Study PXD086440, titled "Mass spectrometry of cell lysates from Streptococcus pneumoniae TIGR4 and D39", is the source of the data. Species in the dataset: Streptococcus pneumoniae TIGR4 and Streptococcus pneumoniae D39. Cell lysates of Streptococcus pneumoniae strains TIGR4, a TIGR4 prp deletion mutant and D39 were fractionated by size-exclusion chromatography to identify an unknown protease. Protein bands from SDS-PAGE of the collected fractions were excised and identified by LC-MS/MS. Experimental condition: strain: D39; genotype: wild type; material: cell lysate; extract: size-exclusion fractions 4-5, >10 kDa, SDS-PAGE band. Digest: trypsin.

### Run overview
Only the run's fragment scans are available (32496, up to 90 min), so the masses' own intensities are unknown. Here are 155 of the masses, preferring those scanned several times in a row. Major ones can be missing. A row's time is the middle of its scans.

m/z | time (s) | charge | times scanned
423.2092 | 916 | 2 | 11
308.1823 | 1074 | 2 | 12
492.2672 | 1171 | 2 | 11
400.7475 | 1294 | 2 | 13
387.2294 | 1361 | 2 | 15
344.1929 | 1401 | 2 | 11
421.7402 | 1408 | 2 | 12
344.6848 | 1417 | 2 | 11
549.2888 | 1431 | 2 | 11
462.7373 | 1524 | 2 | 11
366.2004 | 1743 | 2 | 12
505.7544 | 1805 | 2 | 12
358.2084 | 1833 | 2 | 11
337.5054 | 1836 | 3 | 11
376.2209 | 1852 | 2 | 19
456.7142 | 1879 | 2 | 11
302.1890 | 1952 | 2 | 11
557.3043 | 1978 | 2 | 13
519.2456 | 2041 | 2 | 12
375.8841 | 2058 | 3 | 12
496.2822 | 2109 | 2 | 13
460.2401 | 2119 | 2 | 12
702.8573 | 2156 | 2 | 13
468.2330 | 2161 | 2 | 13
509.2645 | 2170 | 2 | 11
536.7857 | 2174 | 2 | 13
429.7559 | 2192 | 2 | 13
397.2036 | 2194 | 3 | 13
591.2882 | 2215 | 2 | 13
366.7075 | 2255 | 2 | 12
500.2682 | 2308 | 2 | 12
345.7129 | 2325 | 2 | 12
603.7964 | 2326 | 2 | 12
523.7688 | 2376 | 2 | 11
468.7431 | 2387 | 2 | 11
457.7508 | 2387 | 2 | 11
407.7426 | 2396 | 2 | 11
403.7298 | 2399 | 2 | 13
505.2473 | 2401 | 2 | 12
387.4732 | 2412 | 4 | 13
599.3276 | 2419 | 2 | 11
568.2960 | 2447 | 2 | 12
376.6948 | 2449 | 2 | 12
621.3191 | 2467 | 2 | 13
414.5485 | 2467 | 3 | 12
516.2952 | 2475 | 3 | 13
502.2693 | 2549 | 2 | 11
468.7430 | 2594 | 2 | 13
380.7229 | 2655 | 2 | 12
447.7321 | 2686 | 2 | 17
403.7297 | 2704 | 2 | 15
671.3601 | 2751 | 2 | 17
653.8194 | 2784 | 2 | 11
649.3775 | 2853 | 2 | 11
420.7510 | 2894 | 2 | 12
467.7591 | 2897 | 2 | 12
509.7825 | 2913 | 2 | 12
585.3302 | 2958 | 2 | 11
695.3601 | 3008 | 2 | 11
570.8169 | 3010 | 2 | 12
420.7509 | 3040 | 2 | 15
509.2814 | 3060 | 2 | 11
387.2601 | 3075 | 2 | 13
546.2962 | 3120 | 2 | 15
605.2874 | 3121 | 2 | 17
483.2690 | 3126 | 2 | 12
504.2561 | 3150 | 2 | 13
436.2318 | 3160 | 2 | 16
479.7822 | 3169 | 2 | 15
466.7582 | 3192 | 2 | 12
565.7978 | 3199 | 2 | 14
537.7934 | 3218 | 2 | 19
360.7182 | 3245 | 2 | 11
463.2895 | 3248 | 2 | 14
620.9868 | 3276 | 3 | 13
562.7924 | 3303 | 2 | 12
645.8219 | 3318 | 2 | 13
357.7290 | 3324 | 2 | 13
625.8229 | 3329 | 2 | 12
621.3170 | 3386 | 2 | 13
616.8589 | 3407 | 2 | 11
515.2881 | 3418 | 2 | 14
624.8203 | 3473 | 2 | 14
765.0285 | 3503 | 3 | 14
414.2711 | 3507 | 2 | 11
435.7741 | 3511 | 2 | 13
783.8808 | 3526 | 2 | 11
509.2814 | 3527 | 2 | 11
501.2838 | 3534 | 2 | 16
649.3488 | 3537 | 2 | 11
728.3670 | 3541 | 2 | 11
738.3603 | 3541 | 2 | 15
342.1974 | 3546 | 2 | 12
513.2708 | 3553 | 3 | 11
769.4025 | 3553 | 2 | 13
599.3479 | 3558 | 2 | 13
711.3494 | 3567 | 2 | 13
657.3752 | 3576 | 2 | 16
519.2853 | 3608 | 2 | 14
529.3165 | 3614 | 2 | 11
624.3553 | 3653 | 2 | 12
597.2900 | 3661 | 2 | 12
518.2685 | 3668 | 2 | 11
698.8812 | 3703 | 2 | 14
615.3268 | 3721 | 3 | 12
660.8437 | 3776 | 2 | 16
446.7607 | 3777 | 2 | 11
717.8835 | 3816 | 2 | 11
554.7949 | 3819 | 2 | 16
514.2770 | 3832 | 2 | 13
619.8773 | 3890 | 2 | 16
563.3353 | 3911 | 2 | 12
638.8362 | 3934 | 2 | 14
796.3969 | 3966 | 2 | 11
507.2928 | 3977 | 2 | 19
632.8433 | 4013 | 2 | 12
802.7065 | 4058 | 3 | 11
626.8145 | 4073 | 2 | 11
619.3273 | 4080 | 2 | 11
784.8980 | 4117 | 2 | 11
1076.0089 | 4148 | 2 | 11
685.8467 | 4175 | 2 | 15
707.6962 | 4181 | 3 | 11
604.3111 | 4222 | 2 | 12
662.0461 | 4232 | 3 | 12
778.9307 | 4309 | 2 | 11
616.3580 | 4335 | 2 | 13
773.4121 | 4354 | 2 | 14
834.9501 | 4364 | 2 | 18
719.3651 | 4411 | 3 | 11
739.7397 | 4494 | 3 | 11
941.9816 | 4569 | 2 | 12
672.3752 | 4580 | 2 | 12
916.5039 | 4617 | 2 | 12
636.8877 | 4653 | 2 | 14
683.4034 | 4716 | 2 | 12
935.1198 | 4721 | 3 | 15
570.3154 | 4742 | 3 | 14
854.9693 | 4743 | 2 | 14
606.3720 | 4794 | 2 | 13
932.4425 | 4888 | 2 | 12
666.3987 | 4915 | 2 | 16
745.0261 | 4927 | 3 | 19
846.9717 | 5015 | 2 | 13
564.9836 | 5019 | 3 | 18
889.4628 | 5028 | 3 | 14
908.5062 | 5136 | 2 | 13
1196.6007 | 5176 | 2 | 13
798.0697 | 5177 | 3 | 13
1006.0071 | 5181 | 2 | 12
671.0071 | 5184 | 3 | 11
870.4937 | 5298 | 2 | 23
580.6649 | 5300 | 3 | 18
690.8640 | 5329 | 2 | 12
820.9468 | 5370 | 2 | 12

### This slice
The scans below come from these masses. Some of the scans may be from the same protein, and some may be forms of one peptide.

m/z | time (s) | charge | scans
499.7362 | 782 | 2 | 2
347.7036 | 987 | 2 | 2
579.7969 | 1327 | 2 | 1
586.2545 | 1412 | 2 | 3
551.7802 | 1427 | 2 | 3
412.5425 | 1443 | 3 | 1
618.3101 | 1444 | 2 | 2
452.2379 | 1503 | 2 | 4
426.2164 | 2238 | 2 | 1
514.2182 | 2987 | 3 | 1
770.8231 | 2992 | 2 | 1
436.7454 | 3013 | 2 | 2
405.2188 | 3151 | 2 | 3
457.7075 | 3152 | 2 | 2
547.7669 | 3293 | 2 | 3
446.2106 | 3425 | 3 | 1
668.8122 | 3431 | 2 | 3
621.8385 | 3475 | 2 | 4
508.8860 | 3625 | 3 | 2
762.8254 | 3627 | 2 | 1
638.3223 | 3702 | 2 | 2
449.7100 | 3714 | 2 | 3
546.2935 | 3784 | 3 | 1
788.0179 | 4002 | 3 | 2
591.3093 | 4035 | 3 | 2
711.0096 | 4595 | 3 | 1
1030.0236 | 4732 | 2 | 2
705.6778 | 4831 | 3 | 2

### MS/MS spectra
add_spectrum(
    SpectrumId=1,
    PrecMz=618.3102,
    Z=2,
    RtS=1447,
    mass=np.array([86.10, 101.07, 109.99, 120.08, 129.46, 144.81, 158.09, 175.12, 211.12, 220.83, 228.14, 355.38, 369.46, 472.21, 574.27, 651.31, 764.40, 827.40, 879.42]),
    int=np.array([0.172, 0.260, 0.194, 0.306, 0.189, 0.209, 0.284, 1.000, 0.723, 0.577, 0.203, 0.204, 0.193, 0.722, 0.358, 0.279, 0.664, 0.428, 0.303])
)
Suggested sequence: AREDINQFSR (prob. 0.99)
From: Oligoendopeptidase F, putative (SPD_1571, A0A0H2ZPT7)
Annotated peaks: 175.12 = y1, 651.31 = y5, 764.40 = y6, 879.42 = y7, 228.14 = b2, 472.21 = b4, 827.40 = b7, 158.09 = y1-NH3, 574.27 = y9-NH3++, 211.12 = b2-NH3, 86.10 = imm L/I, 101.07 = imm Q, 120.08 = imm F

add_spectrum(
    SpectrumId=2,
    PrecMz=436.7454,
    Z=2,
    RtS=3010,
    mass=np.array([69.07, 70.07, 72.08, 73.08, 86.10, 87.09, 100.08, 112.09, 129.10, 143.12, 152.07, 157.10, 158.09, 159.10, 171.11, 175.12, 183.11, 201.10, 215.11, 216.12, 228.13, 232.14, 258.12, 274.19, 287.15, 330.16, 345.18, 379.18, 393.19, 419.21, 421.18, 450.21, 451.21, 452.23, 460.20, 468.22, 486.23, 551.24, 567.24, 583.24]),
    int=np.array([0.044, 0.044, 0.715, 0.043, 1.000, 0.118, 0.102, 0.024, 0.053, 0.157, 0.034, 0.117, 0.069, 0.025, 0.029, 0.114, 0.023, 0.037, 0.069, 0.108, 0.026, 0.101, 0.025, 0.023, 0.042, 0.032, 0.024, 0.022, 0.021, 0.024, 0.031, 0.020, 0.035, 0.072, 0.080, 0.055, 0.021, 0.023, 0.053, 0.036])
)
Suggested sequence: INIEEVR (prob. 0.85)
From: Phospho-2-dehydro-3-deoxyheptonate aldolase (SPD_1511, A0A0H2ZQ82)
Annotated peaks: 175.12 = y1, 274.19 = y2, 228.13 = b2, 158.09 = y1-NH3, 72.08 = imm V, 86.10 = imm L/I, 112.09 = imm R-NH3

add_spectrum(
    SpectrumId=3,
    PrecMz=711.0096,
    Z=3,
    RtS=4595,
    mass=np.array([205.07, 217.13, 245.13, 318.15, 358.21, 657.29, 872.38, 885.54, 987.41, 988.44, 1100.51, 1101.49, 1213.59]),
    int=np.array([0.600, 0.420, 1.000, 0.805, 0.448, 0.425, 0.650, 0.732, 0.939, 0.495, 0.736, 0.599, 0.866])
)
Suggested sequence: M[Oxidation]GLENPFIIIDTNHDNSGK (prob. 0.45) / M[Oxidation]GLENPFILIDTNHDNSGK (prob. 0.45)
Mass alone cannot separate the I and L versions.
From: Phospho-2-dehydro-3-deoxyheptonate aldolase (SPD_1511, A0A0H2ZQ82)
Annotated peaks (first sequence): 657.29 = y6, 872.38 = y8, 987.41 = y9, 1100.51 = y10, 1213.59 = y11, 205.07 = b2, 318.15 = b3, 217.13 = internal PF-CO, 245.13 = internal PF

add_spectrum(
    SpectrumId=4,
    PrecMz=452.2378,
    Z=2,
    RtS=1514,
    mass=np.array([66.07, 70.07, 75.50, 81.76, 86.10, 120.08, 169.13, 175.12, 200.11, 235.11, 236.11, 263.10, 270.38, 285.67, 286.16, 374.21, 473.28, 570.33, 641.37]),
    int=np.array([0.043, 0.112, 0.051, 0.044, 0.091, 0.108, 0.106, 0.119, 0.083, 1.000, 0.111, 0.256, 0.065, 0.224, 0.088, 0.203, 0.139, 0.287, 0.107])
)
Suggested sequence: DFAPVAQR (prob. 0.99)
From: Oligoendopeptidase F, putative (SPD_1571, A0A0H2ZPT7)
Annotated peaks: 175.12 = y1, 374.21 = y3, 473.28 = y4, 570.33 = y5, 285.67 = y5++, 641.37 = y6, 263.10 = b2, 235.11 = a2, 70.07 = imm P, 120.08 = imm F

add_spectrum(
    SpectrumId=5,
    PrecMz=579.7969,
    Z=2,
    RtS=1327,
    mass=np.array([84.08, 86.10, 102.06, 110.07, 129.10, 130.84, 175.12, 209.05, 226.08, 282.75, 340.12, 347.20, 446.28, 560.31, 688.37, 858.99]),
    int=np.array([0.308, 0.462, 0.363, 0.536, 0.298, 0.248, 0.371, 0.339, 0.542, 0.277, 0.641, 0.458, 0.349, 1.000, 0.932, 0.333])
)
Suggested sequence: ENNLQNVTAR (prob. 0.99)
From: UvrABC system protein A (uvrA, P63384)
Annotated peaks: 175.12 = y1, 347.20 = y3, 446.28 = y4, 560.31 = y5, 688.37 = y6, 226.08 = b2-H2O, 340.12 = b3-H2O, 102.06 = a1, 86.10 = imm L/I

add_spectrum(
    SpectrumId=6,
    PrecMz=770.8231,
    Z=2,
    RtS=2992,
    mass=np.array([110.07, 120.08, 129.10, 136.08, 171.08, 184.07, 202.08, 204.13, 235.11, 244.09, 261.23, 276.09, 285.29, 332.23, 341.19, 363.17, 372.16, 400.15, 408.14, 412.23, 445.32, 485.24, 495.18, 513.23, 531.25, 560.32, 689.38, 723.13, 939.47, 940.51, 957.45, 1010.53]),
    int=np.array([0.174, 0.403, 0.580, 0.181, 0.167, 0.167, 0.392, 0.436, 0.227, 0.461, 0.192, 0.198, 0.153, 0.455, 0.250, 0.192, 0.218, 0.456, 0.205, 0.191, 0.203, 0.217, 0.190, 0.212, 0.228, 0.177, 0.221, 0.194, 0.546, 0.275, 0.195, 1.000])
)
Suggested sequence: AGDFEM[Oxidation]ADFEAHGK (prob. 0.90)
From: Oligoendopeptidase F, putative (SPD_1571, A0A0H2ZPT7)
Annotated peaks: 204.13 = y2, 341.19 = y3, 412.23 = y4, 244.09 = b3, 129.10 = y1-H2O, 957.45 = y9-CH4SO, 110.07 = imm H, 120.08 = imm F

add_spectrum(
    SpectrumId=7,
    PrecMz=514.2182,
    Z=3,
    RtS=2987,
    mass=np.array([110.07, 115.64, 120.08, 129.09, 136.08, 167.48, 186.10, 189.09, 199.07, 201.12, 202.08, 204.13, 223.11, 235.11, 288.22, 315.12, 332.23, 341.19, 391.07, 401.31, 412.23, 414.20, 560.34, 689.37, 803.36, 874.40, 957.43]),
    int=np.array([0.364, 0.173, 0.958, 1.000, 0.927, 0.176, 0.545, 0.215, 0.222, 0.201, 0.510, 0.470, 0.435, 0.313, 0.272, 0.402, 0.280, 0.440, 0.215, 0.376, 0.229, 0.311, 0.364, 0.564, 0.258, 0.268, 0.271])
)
Same neutral mass as scan 6, in a different charge state and at about the same time. The peaks in common include that scan's y2, y3 and y4.
Suggested sequence: AGDFEM[Oxidation]ADFEAHGK (prob. 0.90)
From: Oligoendopeptidase F, putative (SPD_1571, A0A0H2ZPT7)
Annotated peaks: 204.13 = y2, 341.19 = y3, 412.23 = y4, 803.36 = y7, 874.40 = y8, 110.07 = imm H, 120.08 = imm F

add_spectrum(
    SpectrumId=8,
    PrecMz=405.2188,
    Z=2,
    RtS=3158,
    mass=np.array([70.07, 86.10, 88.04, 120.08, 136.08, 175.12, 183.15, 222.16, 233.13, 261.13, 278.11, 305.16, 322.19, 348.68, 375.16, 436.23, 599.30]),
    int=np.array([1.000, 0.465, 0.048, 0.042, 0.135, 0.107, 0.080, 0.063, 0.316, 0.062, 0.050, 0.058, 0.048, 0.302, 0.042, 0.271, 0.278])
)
Suggested sequence: none found

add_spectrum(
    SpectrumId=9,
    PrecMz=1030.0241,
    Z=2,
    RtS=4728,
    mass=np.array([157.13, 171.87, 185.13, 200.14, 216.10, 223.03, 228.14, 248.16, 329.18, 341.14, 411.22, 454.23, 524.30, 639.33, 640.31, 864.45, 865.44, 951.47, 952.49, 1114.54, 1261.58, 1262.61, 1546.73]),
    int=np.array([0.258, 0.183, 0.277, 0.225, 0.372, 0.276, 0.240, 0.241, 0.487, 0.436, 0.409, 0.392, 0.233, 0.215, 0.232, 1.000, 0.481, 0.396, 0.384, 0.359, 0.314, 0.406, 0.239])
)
Suggested sequence: ALTNLGEVFYSPQDIYTK (prob. 0.99)
From: Oligoendopeptidase F, putative (SPD_1571, A0A0H2ZPT7)
Annotated peaks: 248.16 = y2, 411.22 = y3, 524.30 = y4, 639.33 = y5, 864.45 = y7, 951.47 = y8, 1114.54 = y9, 1261.58 = y10, 1546.73 = y13, 185.13 = b2, 157.13 = a2, 216.10 = internal TN, 329.18 = internal LTN, 341.14 = internal PQD, 454.23 = internal PQDI

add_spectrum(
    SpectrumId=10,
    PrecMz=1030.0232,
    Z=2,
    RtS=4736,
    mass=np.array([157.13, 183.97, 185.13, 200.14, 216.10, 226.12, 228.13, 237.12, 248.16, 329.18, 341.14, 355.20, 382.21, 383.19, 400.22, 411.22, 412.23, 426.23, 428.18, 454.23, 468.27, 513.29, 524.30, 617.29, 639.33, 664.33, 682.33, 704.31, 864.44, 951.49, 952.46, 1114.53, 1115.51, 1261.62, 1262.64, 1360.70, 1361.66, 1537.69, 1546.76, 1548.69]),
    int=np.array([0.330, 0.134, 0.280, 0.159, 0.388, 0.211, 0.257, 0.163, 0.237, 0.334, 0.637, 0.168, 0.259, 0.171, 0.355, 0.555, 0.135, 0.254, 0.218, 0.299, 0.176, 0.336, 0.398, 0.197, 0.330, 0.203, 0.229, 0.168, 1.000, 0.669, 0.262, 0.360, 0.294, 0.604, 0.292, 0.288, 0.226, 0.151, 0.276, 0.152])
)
The same precursor as scan 9 and at about the same time. Recurring here: scan 9's y2, y3, y4, y5, y7, y8, y9 and y13.
Suggested sequence: ALTNLGEVFYSPQDIYTK (prob. 0.99)
From: Oligoendopeptidase F, putative (SPD_1571, A0A0H2ZPT7)
Annotated peaks: 248.16 = y2, 411.22 = y3, 524.30 = y4, 639.33 = y5, 864.44 = y7, 951.49 = y8, 1114.53 = y9, 1261.62 = y10, 1360.70 = y11, 1546.76 = y13, 185.13 = b2, 400.22 = b4, 382.21 = b4-H2O, 383.19 = b4-NH3, 682.33 = b7-NH3, 157.13 = a2, 216.10 = internal TN, 226.12 = internal PQ, 228.13 = internal NL, 329.18 = internal LTN, 341.14 = internal PQD, 428.18 = internal SPQD, 454.23 = internal PQDI, 617.29 = internal PQDIY

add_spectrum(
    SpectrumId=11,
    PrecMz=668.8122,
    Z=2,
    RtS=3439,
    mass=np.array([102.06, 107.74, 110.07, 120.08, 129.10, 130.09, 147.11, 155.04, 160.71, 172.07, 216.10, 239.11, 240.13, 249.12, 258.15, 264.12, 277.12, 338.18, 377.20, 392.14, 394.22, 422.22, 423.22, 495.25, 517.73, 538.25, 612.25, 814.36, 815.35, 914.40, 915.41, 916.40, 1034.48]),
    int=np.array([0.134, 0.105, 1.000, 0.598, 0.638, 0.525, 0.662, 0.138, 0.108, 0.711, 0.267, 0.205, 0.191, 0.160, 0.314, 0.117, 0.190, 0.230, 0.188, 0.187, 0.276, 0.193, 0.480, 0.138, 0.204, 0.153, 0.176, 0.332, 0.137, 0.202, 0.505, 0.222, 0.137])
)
Suggested sequence: GNLHTFEDFEK (prob. 0.99)
From: Oligoendopeptidase F, putative (SPD_1571, A0A0H2ZPT7)
Annotated peaks: 147.11 = y1, 423.22 = y3, 814.36 = y6, 915.41 = y7, 172.07 = b2, 422.22 = b4, 914.40 = b8, 129.10 = y1-H2O, 130.09 = y1-NH3, 258.15 = y2-H2O, 517.73 = y8-H2O++, 155.04 = b2-NH3, 394.22 = a4, 249.12 = internal TF, 277.12 = internal FE, 392.14 = internal FED, 102.06 = imm E, 110.07 = imm H, 120.08 = imm F

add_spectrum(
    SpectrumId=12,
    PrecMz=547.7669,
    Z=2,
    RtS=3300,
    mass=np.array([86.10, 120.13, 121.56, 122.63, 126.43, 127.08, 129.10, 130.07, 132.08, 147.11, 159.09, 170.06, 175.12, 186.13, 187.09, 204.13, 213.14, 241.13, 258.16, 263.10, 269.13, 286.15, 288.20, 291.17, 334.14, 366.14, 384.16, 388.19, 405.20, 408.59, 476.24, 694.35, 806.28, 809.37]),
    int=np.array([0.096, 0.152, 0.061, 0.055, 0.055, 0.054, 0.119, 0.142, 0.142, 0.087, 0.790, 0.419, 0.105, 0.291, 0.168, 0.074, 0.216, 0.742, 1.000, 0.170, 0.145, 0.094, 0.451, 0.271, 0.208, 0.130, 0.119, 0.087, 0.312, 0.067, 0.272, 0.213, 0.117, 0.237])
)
Suggested sequence: WVDFAANSGK (prob. 0.99)
From: Oligoendopeptidase F, putative (SPD_1571, A0A0H2ZPT7)
Annotated peaks: 147.11 = y1, 204.13 = y2, 291.17 = y3, 476.24 = y5, 694.35 = y7, 809.37 = y8, 286.15 = b2, 129.10 = y1-H2O, 388.19 = y4-NH3, 258.16 = a2, 263.10 = internal DF, 159.09 = imm W

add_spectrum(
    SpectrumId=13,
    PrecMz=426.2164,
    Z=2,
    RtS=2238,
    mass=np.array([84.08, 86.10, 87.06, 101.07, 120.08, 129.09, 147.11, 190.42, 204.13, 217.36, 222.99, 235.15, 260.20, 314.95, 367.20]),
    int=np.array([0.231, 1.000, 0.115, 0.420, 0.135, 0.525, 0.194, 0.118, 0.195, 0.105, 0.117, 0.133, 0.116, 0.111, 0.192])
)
Suggested sequence: GALNEYGK (prob. 0.65) / GAINEYGK (prob. 0.25)
Mass alone cannot separate the I and L versions.
From: Phospho-2-dehydro-3-deoxyheptonate aldolase (SPD_1511, A0A0H2ZQ82)
Annotated peaks (first sequence): 147.11 = y1, 204.13 = y2, 367.20 = y3, 101.07 = a2, 84.08 = imm K-NH3, 86.10 = imm L/I, 87.06 = imm N

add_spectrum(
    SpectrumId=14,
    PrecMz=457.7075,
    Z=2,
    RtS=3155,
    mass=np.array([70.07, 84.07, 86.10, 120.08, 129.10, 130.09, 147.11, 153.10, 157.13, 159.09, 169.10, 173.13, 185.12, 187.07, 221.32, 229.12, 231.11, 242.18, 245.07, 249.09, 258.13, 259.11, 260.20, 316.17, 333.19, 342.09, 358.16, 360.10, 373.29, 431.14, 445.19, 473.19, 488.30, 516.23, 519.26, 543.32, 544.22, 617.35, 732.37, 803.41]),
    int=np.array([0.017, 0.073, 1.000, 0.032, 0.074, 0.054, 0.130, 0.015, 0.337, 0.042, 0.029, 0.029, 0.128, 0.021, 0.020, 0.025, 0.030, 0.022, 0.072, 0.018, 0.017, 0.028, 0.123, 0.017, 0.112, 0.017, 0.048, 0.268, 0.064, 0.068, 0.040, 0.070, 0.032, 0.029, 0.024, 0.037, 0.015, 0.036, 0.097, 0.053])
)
Suggested sequence: M[Oxidation]TFADWK (prob. 0.90)
From: Oligoendopeptidase F, putative (SPD_1571, A0A0H2ZPT7)
Annotated peaks: 147.11 = y1, 333.19 = y2, 519.26 = y4, 129.10 = y1-H2O, 130.09 = y1-NH3, 316.17 = y2-NH3, 120.08 = imm F, 159.09 = imm W

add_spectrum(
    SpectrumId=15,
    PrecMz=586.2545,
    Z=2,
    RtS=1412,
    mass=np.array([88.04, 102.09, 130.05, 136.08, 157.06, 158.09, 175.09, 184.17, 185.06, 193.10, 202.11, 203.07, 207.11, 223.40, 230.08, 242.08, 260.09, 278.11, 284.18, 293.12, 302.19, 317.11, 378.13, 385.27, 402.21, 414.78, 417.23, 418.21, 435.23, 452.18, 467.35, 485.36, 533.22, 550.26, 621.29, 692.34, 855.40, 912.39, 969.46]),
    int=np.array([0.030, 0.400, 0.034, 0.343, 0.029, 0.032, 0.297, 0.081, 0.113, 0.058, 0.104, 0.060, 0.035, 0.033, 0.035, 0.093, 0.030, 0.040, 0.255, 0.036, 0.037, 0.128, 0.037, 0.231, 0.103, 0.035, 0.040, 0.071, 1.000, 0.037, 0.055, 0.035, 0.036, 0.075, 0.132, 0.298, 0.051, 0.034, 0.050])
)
Suggested sequence: DSGGYAADPYR (prob. 0.99)
From: Oligoendopeptidase F, putative (SPD_1571, A0A0H2ZPT7)
Annotated peaks: 435.23 = y3, 550.26 = y4, 621.29 = y5, 692.34 = y6, 855.40 = y7, 969.46 = y9, 203.07 = b2, 260.09 = b3, 317.11 = b4, 158.09 = y1-NH3, 418.21 = y3-NH3, 185.06 = b2-H2O, 242.08 = b3-H2O, 88.04 = a1, 278.11 = internal GGY, 136.08 = imm Y

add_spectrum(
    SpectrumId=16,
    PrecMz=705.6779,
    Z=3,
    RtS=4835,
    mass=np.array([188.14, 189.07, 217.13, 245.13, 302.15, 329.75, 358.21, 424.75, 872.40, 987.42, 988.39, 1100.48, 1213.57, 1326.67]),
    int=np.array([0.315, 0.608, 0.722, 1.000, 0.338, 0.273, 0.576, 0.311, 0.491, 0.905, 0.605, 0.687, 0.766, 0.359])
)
Suggested sequence: MGLENPFIIIDTNHDNSGK (prob. 0.45) / MGLENPFILIDTNHDNSGK (prob. 0.45)
Mass alone cannot separate the I and L versions.
From: Phospho-2-dehydro-3-deoxyheptonate aldolase (SPD_1511, A0A0H2ZQ82)
Annotated peaks (first sequence): 872.40 = y8, 987.42 = y9, 1100.48 = y10, 1213.57 = y11, 1326.67 = y12, 189.07 = b2, 302.15 = b3, 217.13 = internal PF-CO, 245.13 = internal PF, 358.21 = internal PFI

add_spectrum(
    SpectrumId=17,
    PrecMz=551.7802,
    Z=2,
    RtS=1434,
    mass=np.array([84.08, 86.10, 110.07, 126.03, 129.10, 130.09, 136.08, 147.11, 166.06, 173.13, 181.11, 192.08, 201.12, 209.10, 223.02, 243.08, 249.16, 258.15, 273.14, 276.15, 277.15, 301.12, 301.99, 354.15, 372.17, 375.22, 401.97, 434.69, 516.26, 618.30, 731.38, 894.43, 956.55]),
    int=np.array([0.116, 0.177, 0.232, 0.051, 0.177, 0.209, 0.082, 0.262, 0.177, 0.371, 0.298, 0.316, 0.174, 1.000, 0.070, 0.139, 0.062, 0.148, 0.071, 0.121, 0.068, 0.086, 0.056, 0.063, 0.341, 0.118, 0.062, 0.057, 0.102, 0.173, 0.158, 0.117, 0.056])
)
Suggested sequence: AHYLGADVEK (prob. 0.99)
From: Oligoendopeptidase F, putative (SPD_1571, A0A0H2ZPT7)
Annotated peaks: 147.11 = y1, 276.15 = y2, 375.22 = y3, 618.30 = y6, 731.38 = y7, 516.26 = y9++, 209.10 = b2, 372.17 = b3, 129.10 = y1-H2O, 130.09 = y1-NH3, 258.15 = y2-H2O, 354.15 = b3-H2O, 181.11 = a2, 277.15 = internal YL, 84.08 = imm K-NH3, 86.10 = imm L/I, 110.07 = imm H, 136.08 = imm Y

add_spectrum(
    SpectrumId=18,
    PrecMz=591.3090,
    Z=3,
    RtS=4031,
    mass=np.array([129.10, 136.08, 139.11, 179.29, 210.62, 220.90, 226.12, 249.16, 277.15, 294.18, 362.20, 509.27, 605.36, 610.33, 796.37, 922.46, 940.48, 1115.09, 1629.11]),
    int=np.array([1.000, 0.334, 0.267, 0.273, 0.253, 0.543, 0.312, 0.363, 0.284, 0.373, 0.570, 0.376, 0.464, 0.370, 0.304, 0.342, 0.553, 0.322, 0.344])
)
Suggested sequence: KVYTLIEEGETFGASK (prob. 0.90)
From: Oligoendopeptidase F, putative (SPD_1571, A0A0H2ZPT7)
Annotated peaks: 362.20 = y4, 509.27 = y5, 610.33 = y6, 796.37 = y8, 605.36 = b5, 129.10 = y1-H2O, 294.18 = b5-H2O++, 136.08 = imm Y

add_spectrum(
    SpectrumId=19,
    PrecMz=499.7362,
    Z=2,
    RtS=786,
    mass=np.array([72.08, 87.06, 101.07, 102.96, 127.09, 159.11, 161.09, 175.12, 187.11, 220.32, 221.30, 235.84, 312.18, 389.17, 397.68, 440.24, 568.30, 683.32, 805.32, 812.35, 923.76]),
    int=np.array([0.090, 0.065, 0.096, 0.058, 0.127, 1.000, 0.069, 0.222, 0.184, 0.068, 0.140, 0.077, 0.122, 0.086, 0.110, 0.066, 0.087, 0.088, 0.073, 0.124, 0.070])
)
Suggested sequence: SVEDQQHR (prob. 0.99)
From: Phospho-2-dehydro-3-deoxyheptonate aldolase (SPD_1511, A0A0H2ZQ82)
Annotated peaks: 175.12 = y1, 312.18 = y2, 440.24 = y3, 568.30 = y4, 683.32 = y5, 812.35 = y6, 187.11 = b2, 397.68 = y6-H2O++, 159.11 = a2, 72.08 = imm V, 101.07 = imm Q

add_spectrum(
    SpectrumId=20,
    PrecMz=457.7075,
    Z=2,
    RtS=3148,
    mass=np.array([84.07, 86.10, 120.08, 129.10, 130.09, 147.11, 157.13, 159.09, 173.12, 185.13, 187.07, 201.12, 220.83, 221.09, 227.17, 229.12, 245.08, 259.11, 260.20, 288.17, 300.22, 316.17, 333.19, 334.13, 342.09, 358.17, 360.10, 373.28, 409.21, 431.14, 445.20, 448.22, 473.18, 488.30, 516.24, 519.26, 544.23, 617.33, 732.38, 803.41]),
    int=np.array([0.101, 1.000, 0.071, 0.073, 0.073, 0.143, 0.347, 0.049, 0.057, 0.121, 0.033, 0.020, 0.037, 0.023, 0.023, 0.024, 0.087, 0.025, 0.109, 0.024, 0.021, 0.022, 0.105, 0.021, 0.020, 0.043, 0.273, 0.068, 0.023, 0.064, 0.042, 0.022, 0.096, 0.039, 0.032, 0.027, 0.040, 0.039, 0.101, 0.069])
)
The same precursor as scan 14 and at about the same time. Recurring here: that scan's y1, y2 and y4.
Suggested sequence: M[Oxidation]TFADWK (prob. 0.90)
From: Oligoendopeptidase F, putative (SPD_1571, A0A0H2ZPT7)
Annotated peaks: 147.11 = y1, 333.19 = y2, 448.22 = y3, 519.26 = y4, 129.10 = y1-H2O, 130.09 = y1-NH3, 316.17 = y2-NH3, 221.09 = a2, 120.08 = imm F, 159.09 = imm W

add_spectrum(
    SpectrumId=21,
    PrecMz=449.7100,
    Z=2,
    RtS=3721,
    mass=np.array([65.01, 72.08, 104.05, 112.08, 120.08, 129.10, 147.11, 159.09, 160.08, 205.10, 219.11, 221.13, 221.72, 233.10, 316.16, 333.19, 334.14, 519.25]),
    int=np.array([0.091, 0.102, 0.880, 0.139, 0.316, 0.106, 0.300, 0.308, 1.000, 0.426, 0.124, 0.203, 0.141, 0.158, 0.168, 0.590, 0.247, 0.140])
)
Against scan 20, this peptide measures about 16.00 Da lighter. Shared peaks include scan 20's y1, y2 and y4.
Suggested sequence: MTFADWK (prob. 0.98)
From: Oligoendopeptidase F, putative (SPD_1571, A0A0H2ZPT7)
Annotated peaks: 147.11 = y1, 333.19 = y2, 519.25 = y4, 233.10 = b2, 129.10 = y1-H2O, 316.16 = y2-NH3, 205.10 = a2, 219.11 = internal FA, 334.14 = internal FAD, 104.05 = imm M, 120.08 = imm F, 159.09 = imm W

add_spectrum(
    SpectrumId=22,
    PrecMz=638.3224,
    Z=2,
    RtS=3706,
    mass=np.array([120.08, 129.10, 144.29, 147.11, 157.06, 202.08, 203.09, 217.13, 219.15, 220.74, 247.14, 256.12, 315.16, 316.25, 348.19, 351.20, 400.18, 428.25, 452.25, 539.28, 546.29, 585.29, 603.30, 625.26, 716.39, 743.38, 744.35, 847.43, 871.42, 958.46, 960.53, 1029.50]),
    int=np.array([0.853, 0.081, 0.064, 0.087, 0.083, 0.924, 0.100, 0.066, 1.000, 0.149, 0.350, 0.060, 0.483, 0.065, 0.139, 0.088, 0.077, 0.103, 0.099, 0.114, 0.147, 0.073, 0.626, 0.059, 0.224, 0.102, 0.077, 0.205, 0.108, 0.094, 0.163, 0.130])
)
Suggested sequence: FVASGAGFSTGFK (prob. 0.99)
From: Phospho-2-dehydro-3-deoxyheptonate aldolase (SPD_1511, A0A0H2ZQ82)
Annotated peaks: 147.11 = y1, 351.20 = y3, 452.25 = y4, 539.28 = y5, 743.38 = y7, 871.42 = y9, 958.46 = y10, 1029.50 = y11, 247.14 = b2, 129.10 = y1-H2O, 219.15 = a2, 120.08 = imm F
Probably co-isolated: SNILMIGPTGSGK/2 at m/z 637.84, with 202.08 = b2, 315.16 = b3, 348.19 = y4, 428.25 = b4, 546.29 = y6, 603.30 = y7, 716.39 = y8, 847.43 = y9

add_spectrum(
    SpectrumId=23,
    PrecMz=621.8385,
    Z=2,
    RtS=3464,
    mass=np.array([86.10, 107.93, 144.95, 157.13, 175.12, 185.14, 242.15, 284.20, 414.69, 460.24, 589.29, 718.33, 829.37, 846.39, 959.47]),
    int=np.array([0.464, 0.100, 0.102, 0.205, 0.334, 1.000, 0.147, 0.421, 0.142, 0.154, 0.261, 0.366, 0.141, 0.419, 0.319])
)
Suggested sequence: LAVLQEEVADR (prob. 0.99)
From: Phospho-2-dehydro-3-deoxyheptonate aldolase (SPD_1511, A0A0H2ZQ82)
Annotated peaks: 175.12 = y1, 460.24 = y4, 589.29 = y5, 718.33 = y6, 846.39 = y7, 959.47 = y8, 284.20 = b3, 829.37 = y7-NH3, 414.69 = y7-H2O++, 157.13 = a2, 86.10 = imm L/I

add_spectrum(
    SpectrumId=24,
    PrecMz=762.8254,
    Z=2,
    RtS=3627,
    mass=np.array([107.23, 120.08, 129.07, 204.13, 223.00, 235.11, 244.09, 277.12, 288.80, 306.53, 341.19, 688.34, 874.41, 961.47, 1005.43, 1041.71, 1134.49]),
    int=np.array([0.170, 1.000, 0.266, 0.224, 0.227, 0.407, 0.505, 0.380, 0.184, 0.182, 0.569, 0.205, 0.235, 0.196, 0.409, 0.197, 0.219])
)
Compared with scan 6, this peptide measures about 16.00 Da lighter. Recurring here: that scan's b3, y2 and y3.
Suggested sequence: AGDFEMADFEAHGK (prob. 0.99)
From: Oligoendopeptidase F, putative (SPD_1571, A0A0H2ZPT7)
Annotated peaks: 204.13 = y2, 341.19 = y3, 688.34 = y6, 874.41 = y8, 1005.43 = y9, 1134.49 = y10, 129.07 = b2, 244.09 = b3, 277.12 = internal FE, 120.08 = imm F

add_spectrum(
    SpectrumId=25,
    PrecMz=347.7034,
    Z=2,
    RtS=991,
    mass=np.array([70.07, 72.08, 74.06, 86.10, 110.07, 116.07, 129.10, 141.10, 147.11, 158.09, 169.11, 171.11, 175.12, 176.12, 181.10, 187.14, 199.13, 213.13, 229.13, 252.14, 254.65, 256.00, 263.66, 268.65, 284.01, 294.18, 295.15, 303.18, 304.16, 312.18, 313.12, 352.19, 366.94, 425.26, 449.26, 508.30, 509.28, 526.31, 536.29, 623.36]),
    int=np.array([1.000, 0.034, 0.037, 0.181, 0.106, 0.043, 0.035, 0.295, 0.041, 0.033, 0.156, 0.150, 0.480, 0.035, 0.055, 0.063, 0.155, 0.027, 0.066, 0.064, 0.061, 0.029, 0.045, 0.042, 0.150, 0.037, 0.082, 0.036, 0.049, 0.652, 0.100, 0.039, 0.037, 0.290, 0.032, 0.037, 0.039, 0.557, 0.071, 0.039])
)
Suggested sequence: unknown

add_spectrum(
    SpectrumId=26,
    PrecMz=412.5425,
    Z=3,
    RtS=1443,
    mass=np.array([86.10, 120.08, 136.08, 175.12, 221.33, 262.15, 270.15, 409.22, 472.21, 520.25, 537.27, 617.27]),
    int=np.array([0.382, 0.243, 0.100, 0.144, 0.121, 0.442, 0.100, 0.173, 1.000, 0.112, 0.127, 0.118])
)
Suggested sequence: AREDINQFSR (prob. 0.99)
From: Oligoendopeptidase F, putative (SPD_1571, A0A0H2ZPT7)
Annotated peaks: 175.12 = y1, 262.15 = y2, 409.22 = y3, 472.21 = b4, 520.25 = y4-NH3, 86.10 = imm L/I, 120.08 = imm F

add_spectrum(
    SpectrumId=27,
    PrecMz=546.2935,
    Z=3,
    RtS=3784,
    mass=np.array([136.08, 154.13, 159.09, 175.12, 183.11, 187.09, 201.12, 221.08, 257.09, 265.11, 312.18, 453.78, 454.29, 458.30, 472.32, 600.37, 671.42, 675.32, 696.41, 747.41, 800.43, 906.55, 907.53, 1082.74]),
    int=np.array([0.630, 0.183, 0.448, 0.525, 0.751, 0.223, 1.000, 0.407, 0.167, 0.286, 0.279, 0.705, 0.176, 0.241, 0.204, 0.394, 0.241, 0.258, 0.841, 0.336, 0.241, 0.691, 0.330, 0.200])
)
Suggested sequence: EVETTGNPLSHAILR (prob. 0.90)
From: Phospho-2-dehydro-3-deoxyheptonate aldolase (SPD_1511, A0A0H2ZQ82)
Annotated peaks: 175.12 = y1, 696.41 = y6, 906.55 = y8, 453.78 = y8++, 201.12 = a2

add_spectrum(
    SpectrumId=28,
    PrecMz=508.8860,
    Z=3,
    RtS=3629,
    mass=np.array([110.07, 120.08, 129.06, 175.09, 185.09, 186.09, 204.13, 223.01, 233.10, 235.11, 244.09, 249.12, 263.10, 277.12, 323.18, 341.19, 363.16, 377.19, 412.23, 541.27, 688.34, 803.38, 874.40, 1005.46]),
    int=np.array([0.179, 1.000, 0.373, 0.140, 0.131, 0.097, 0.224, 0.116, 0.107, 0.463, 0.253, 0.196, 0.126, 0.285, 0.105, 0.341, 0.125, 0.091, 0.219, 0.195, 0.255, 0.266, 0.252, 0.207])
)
The same neutral mass as scan 24, at another charge and at about the same time. The peaks in common include scan 24's b3, y2, y3, y6 and y8.
Suggested sequence: AGDFEMADFEAHGK (prob. 0.99)
From: Oligoendopeptidase F, putative (SPD_1571, A0A0H2ZPT7)
Annotated peaks: 204.13 = y2, 341.19 = y3, 412.23 = y4, 541.27 = y5, 688.34 = y6, 803.38 = y7, 874.40 = y8, 1005.46 = y9, 244.09 = b3, 323.18 = y3-H2O, 235.11 = internal DF-CO, 249.12 = internal FE-CO, 263.10 = internal DF, 277.12 = internal FE, 110.07 = imm H, 120.08 = imm F

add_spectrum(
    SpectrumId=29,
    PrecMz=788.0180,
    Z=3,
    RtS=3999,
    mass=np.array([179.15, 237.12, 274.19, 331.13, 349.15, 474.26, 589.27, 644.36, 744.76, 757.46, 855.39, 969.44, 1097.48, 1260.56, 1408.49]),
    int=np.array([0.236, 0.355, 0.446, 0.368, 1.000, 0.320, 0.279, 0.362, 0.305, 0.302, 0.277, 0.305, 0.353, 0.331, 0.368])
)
Suggested sequence: NSFVTYENFYQNHEDAEVR (prob. 0.90)
From: Oligoendopeptidase F, putative (SPD_1571, A0A0H2ZPT7)
Annotated peaks: 274.19 = y2, 474.26 = y4, 855.39 = y7, 969.44 = y8, 1097.48 = y9, 1260.56 = y10, 349.15 = b3, 331.13 = b3-H2O

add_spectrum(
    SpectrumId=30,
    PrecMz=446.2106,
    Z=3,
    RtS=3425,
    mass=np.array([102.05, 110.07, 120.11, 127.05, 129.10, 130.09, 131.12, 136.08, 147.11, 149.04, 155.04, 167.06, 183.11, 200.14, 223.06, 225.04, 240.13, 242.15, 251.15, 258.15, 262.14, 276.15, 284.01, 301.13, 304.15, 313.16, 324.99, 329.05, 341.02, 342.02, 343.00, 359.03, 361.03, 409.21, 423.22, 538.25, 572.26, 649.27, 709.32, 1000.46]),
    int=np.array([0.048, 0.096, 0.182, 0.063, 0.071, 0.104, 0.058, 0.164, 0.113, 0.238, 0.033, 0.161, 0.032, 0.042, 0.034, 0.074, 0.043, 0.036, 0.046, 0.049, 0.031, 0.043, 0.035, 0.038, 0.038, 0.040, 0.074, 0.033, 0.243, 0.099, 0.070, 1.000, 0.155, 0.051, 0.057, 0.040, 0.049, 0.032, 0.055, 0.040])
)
Suggested sequence: GNLHTFEDFEK (prob. 0.99)
From: Oligoendopeptidase F, putative (SPD_1571, A0A0H2ZPT7)
Annotated peaks: 147.11 = y1, 276.15 = y2, 423.22 = y3, 538.25 = y4, 262.14 = b5++, 129.10 = y1-H2O, 130.09 = y1-NH3, 258.15 = y2-H2O, 649.27 = y5-H2O, 155.04 = b2-NH3, 102.05 = imm E, 110.07 = imm H

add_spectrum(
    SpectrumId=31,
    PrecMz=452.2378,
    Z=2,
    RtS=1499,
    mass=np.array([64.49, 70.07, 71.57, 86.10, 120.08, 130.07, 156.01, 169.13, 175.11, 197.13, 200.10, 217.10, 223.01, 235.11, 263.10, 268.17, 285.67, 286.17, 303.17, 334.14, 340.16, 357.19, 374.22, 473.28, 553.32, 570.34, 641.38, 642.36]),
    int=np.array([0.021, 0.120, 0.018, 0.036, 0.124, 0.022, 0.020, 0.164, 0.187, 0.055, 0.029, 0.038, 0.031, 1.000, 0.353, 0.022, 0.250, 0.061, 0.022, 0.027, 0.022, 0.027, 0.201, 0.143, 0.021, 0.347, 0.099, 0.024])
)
Same precursor as scan 4 and at about the same time. Shared peaks include that scan's b2, y3, y4, y5, y5++ and y6.
Suggested sequence: DFAPVAQR (prob. 0.99)
From: Oligoendopeptidase F, putative (SPD_1571, A0A0H2ZPT7)
Annotated peaks: 303.17 = y2, 374.22 = y3, 473.28 = y4, 570.34 = y5, 285.67 = y5++, 641.38 = y6, 263.10 = b2, 334.14 = b3, 357.19 = y3-NH3, 553.32 = y5-NH3, 235.11 = a2, 197.13 = internal PV, 200.10 = internal AQ, 268.17 = internal APV, 70.07 = imm P, 120.08 = imm F

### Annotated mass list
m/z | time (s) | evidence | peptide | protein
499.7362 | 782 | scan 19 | SVEDQQHR | Phospho-2-dehydro-3-deoxyheptonate aldolase (A0A0H2ZQ82)
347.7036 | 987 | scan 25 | unassigned | -
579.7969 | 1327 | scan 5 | ENNLQNVTAR | uvrA
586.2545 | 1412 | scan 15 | DSGGYAADPYR | Oligoendopeptidase F, putative (A0A0H2ZPT7)
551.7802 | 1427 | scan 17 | AHYLGADVEK | Oligoendopeptidase F, putative (A0A0H2ZPT7)
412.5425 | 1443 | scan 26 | AREDINQFSR | Oligoendopeptidase F, putative (A0A0H2ZPT7)
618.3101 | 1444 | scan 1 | AREDINQFSR | Oligoendopeptidase F, putative (A0A0H2ZPT7)
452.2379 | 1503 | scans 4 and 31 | DFAPVAQR | Oligoendopeptidase F, putative (A0A0H2ZPT7)
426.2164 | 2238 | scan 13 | GALNEYGK (I or L uncertain) | Phospho-2-dehydro-3-deoxyheptonate aldolase (A0A0H2ZQ82)
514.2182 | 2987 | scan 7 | AGDFEM[Oxidation]ADFEAHGK | Oligoendopeptidase F, putative (A0A0H2ZPT7)
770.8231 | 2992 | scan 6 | AGDFEM[Oxidation]ADFEAHGK | Oligoendopeptidase F, putative (A0A0H2ZPT7)
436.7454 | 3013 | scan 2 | INIEEVR | Phospho-2-dehydro-3-deoxyheptonate aldolase (A0A0H2ZQ82)
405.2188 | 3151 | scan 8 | unassigned | -
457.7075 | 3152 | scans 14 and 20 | M[Oxidation]TFADWK | Oligoendopeptidase F, putative (A0A0H2ZPT7)
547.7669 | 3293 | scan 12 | WVDFAANSGK | Oligoendopeptidase F, putative (A0A0H2ZPT7)
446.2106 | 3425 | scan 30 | GNLHTFEDFEK | Oligoendopeptidase F, putative (A0A0H2ZPT7)
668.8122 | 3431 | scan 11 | GNLHTFEDFEK | Oligoendopeptidase F, putative (A0A0H2ZPT7)
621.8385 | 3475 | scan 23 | LAVLQEEVADR | Phospho-2-dehydro-3-deoxyheptonate aldolase (A0A0H2ZQ82)
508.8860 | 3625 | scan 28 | AGDFEMADFEAHGK | Oligoendopeptidase F, putative (A0A0H2ZPT7)
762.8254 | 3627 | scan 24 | AGDFEMADFEAHGK | Oligoendopeptidase F, putative (A0A0H2ZPT7)
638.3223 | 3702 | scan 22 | FVASGAGFSTGFK | Phospho-2-dehydro-3-deoxyheptonate aldolase (A0A0H2ZQ82)
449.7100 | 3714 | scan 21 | MTFADWK | Oligoendopeptidase F, putative (A0A0H2ZPT7)
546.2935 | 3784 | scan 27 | EVETTGNPLSHAILR | Phospho-2-dehydro-3-deoxyheptonate aldolase (A0A0H2ZQ82)
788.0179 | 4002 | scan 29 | NSFVTYENFYQNHEDAEVR | Oligoendopeptidase F, putative (A0A0H2ZPT7)
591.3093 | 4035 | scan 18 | KVYTLIEEGETFGASK | Oligoendopeptidase F, putative (A0A0H2ZPT7)
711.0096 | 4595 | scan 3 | M[Oxidation]GLENPFIIIDTNHDNSGK (I or L uncertain) | Phospho-2-dehydro-3-deoxyheptonate aldolase (A0A0H2ZQ82)
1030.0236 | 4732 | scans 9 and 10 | ALTNLGEVFYSPQDIYTK | Oligoendopeptidase F, putative (A0A0H2ZPT7)
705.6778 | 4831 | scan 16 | MGLENPFIIIDTNHDNSGK (I or L uncertain) | Phospho-2-dehydro-3-deoxyheptonate aldolase (A0A0H2ZQ82)

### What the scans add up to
- Scans 1, 4, 6, 7, 9, 10, 11, 12, 14, 15, 17, 18, 20, 21, 24, 26, 28, 29, 30 and 31: 11 peptides of Oligoendopeptidase F, putative (SPD_1571, A0A0H2ZPT7). These scans cover residues 34-43, 47-57, 143-170, 173-186, 190-208, 274-281, 295-301, 344-364 and 465-480 of its 598 residues.
- Scans 2, 3, 13, 16, 19, 22, 23 and 27: 7 peptides of Phospho-2-dehydro-3-deoxyheptonate aldolase (SPD_1511, A0A0H2ZQ82). These scans cover residues 10-16, 69-79, 161-181, 210-232 and 252-270 of its 343 residues.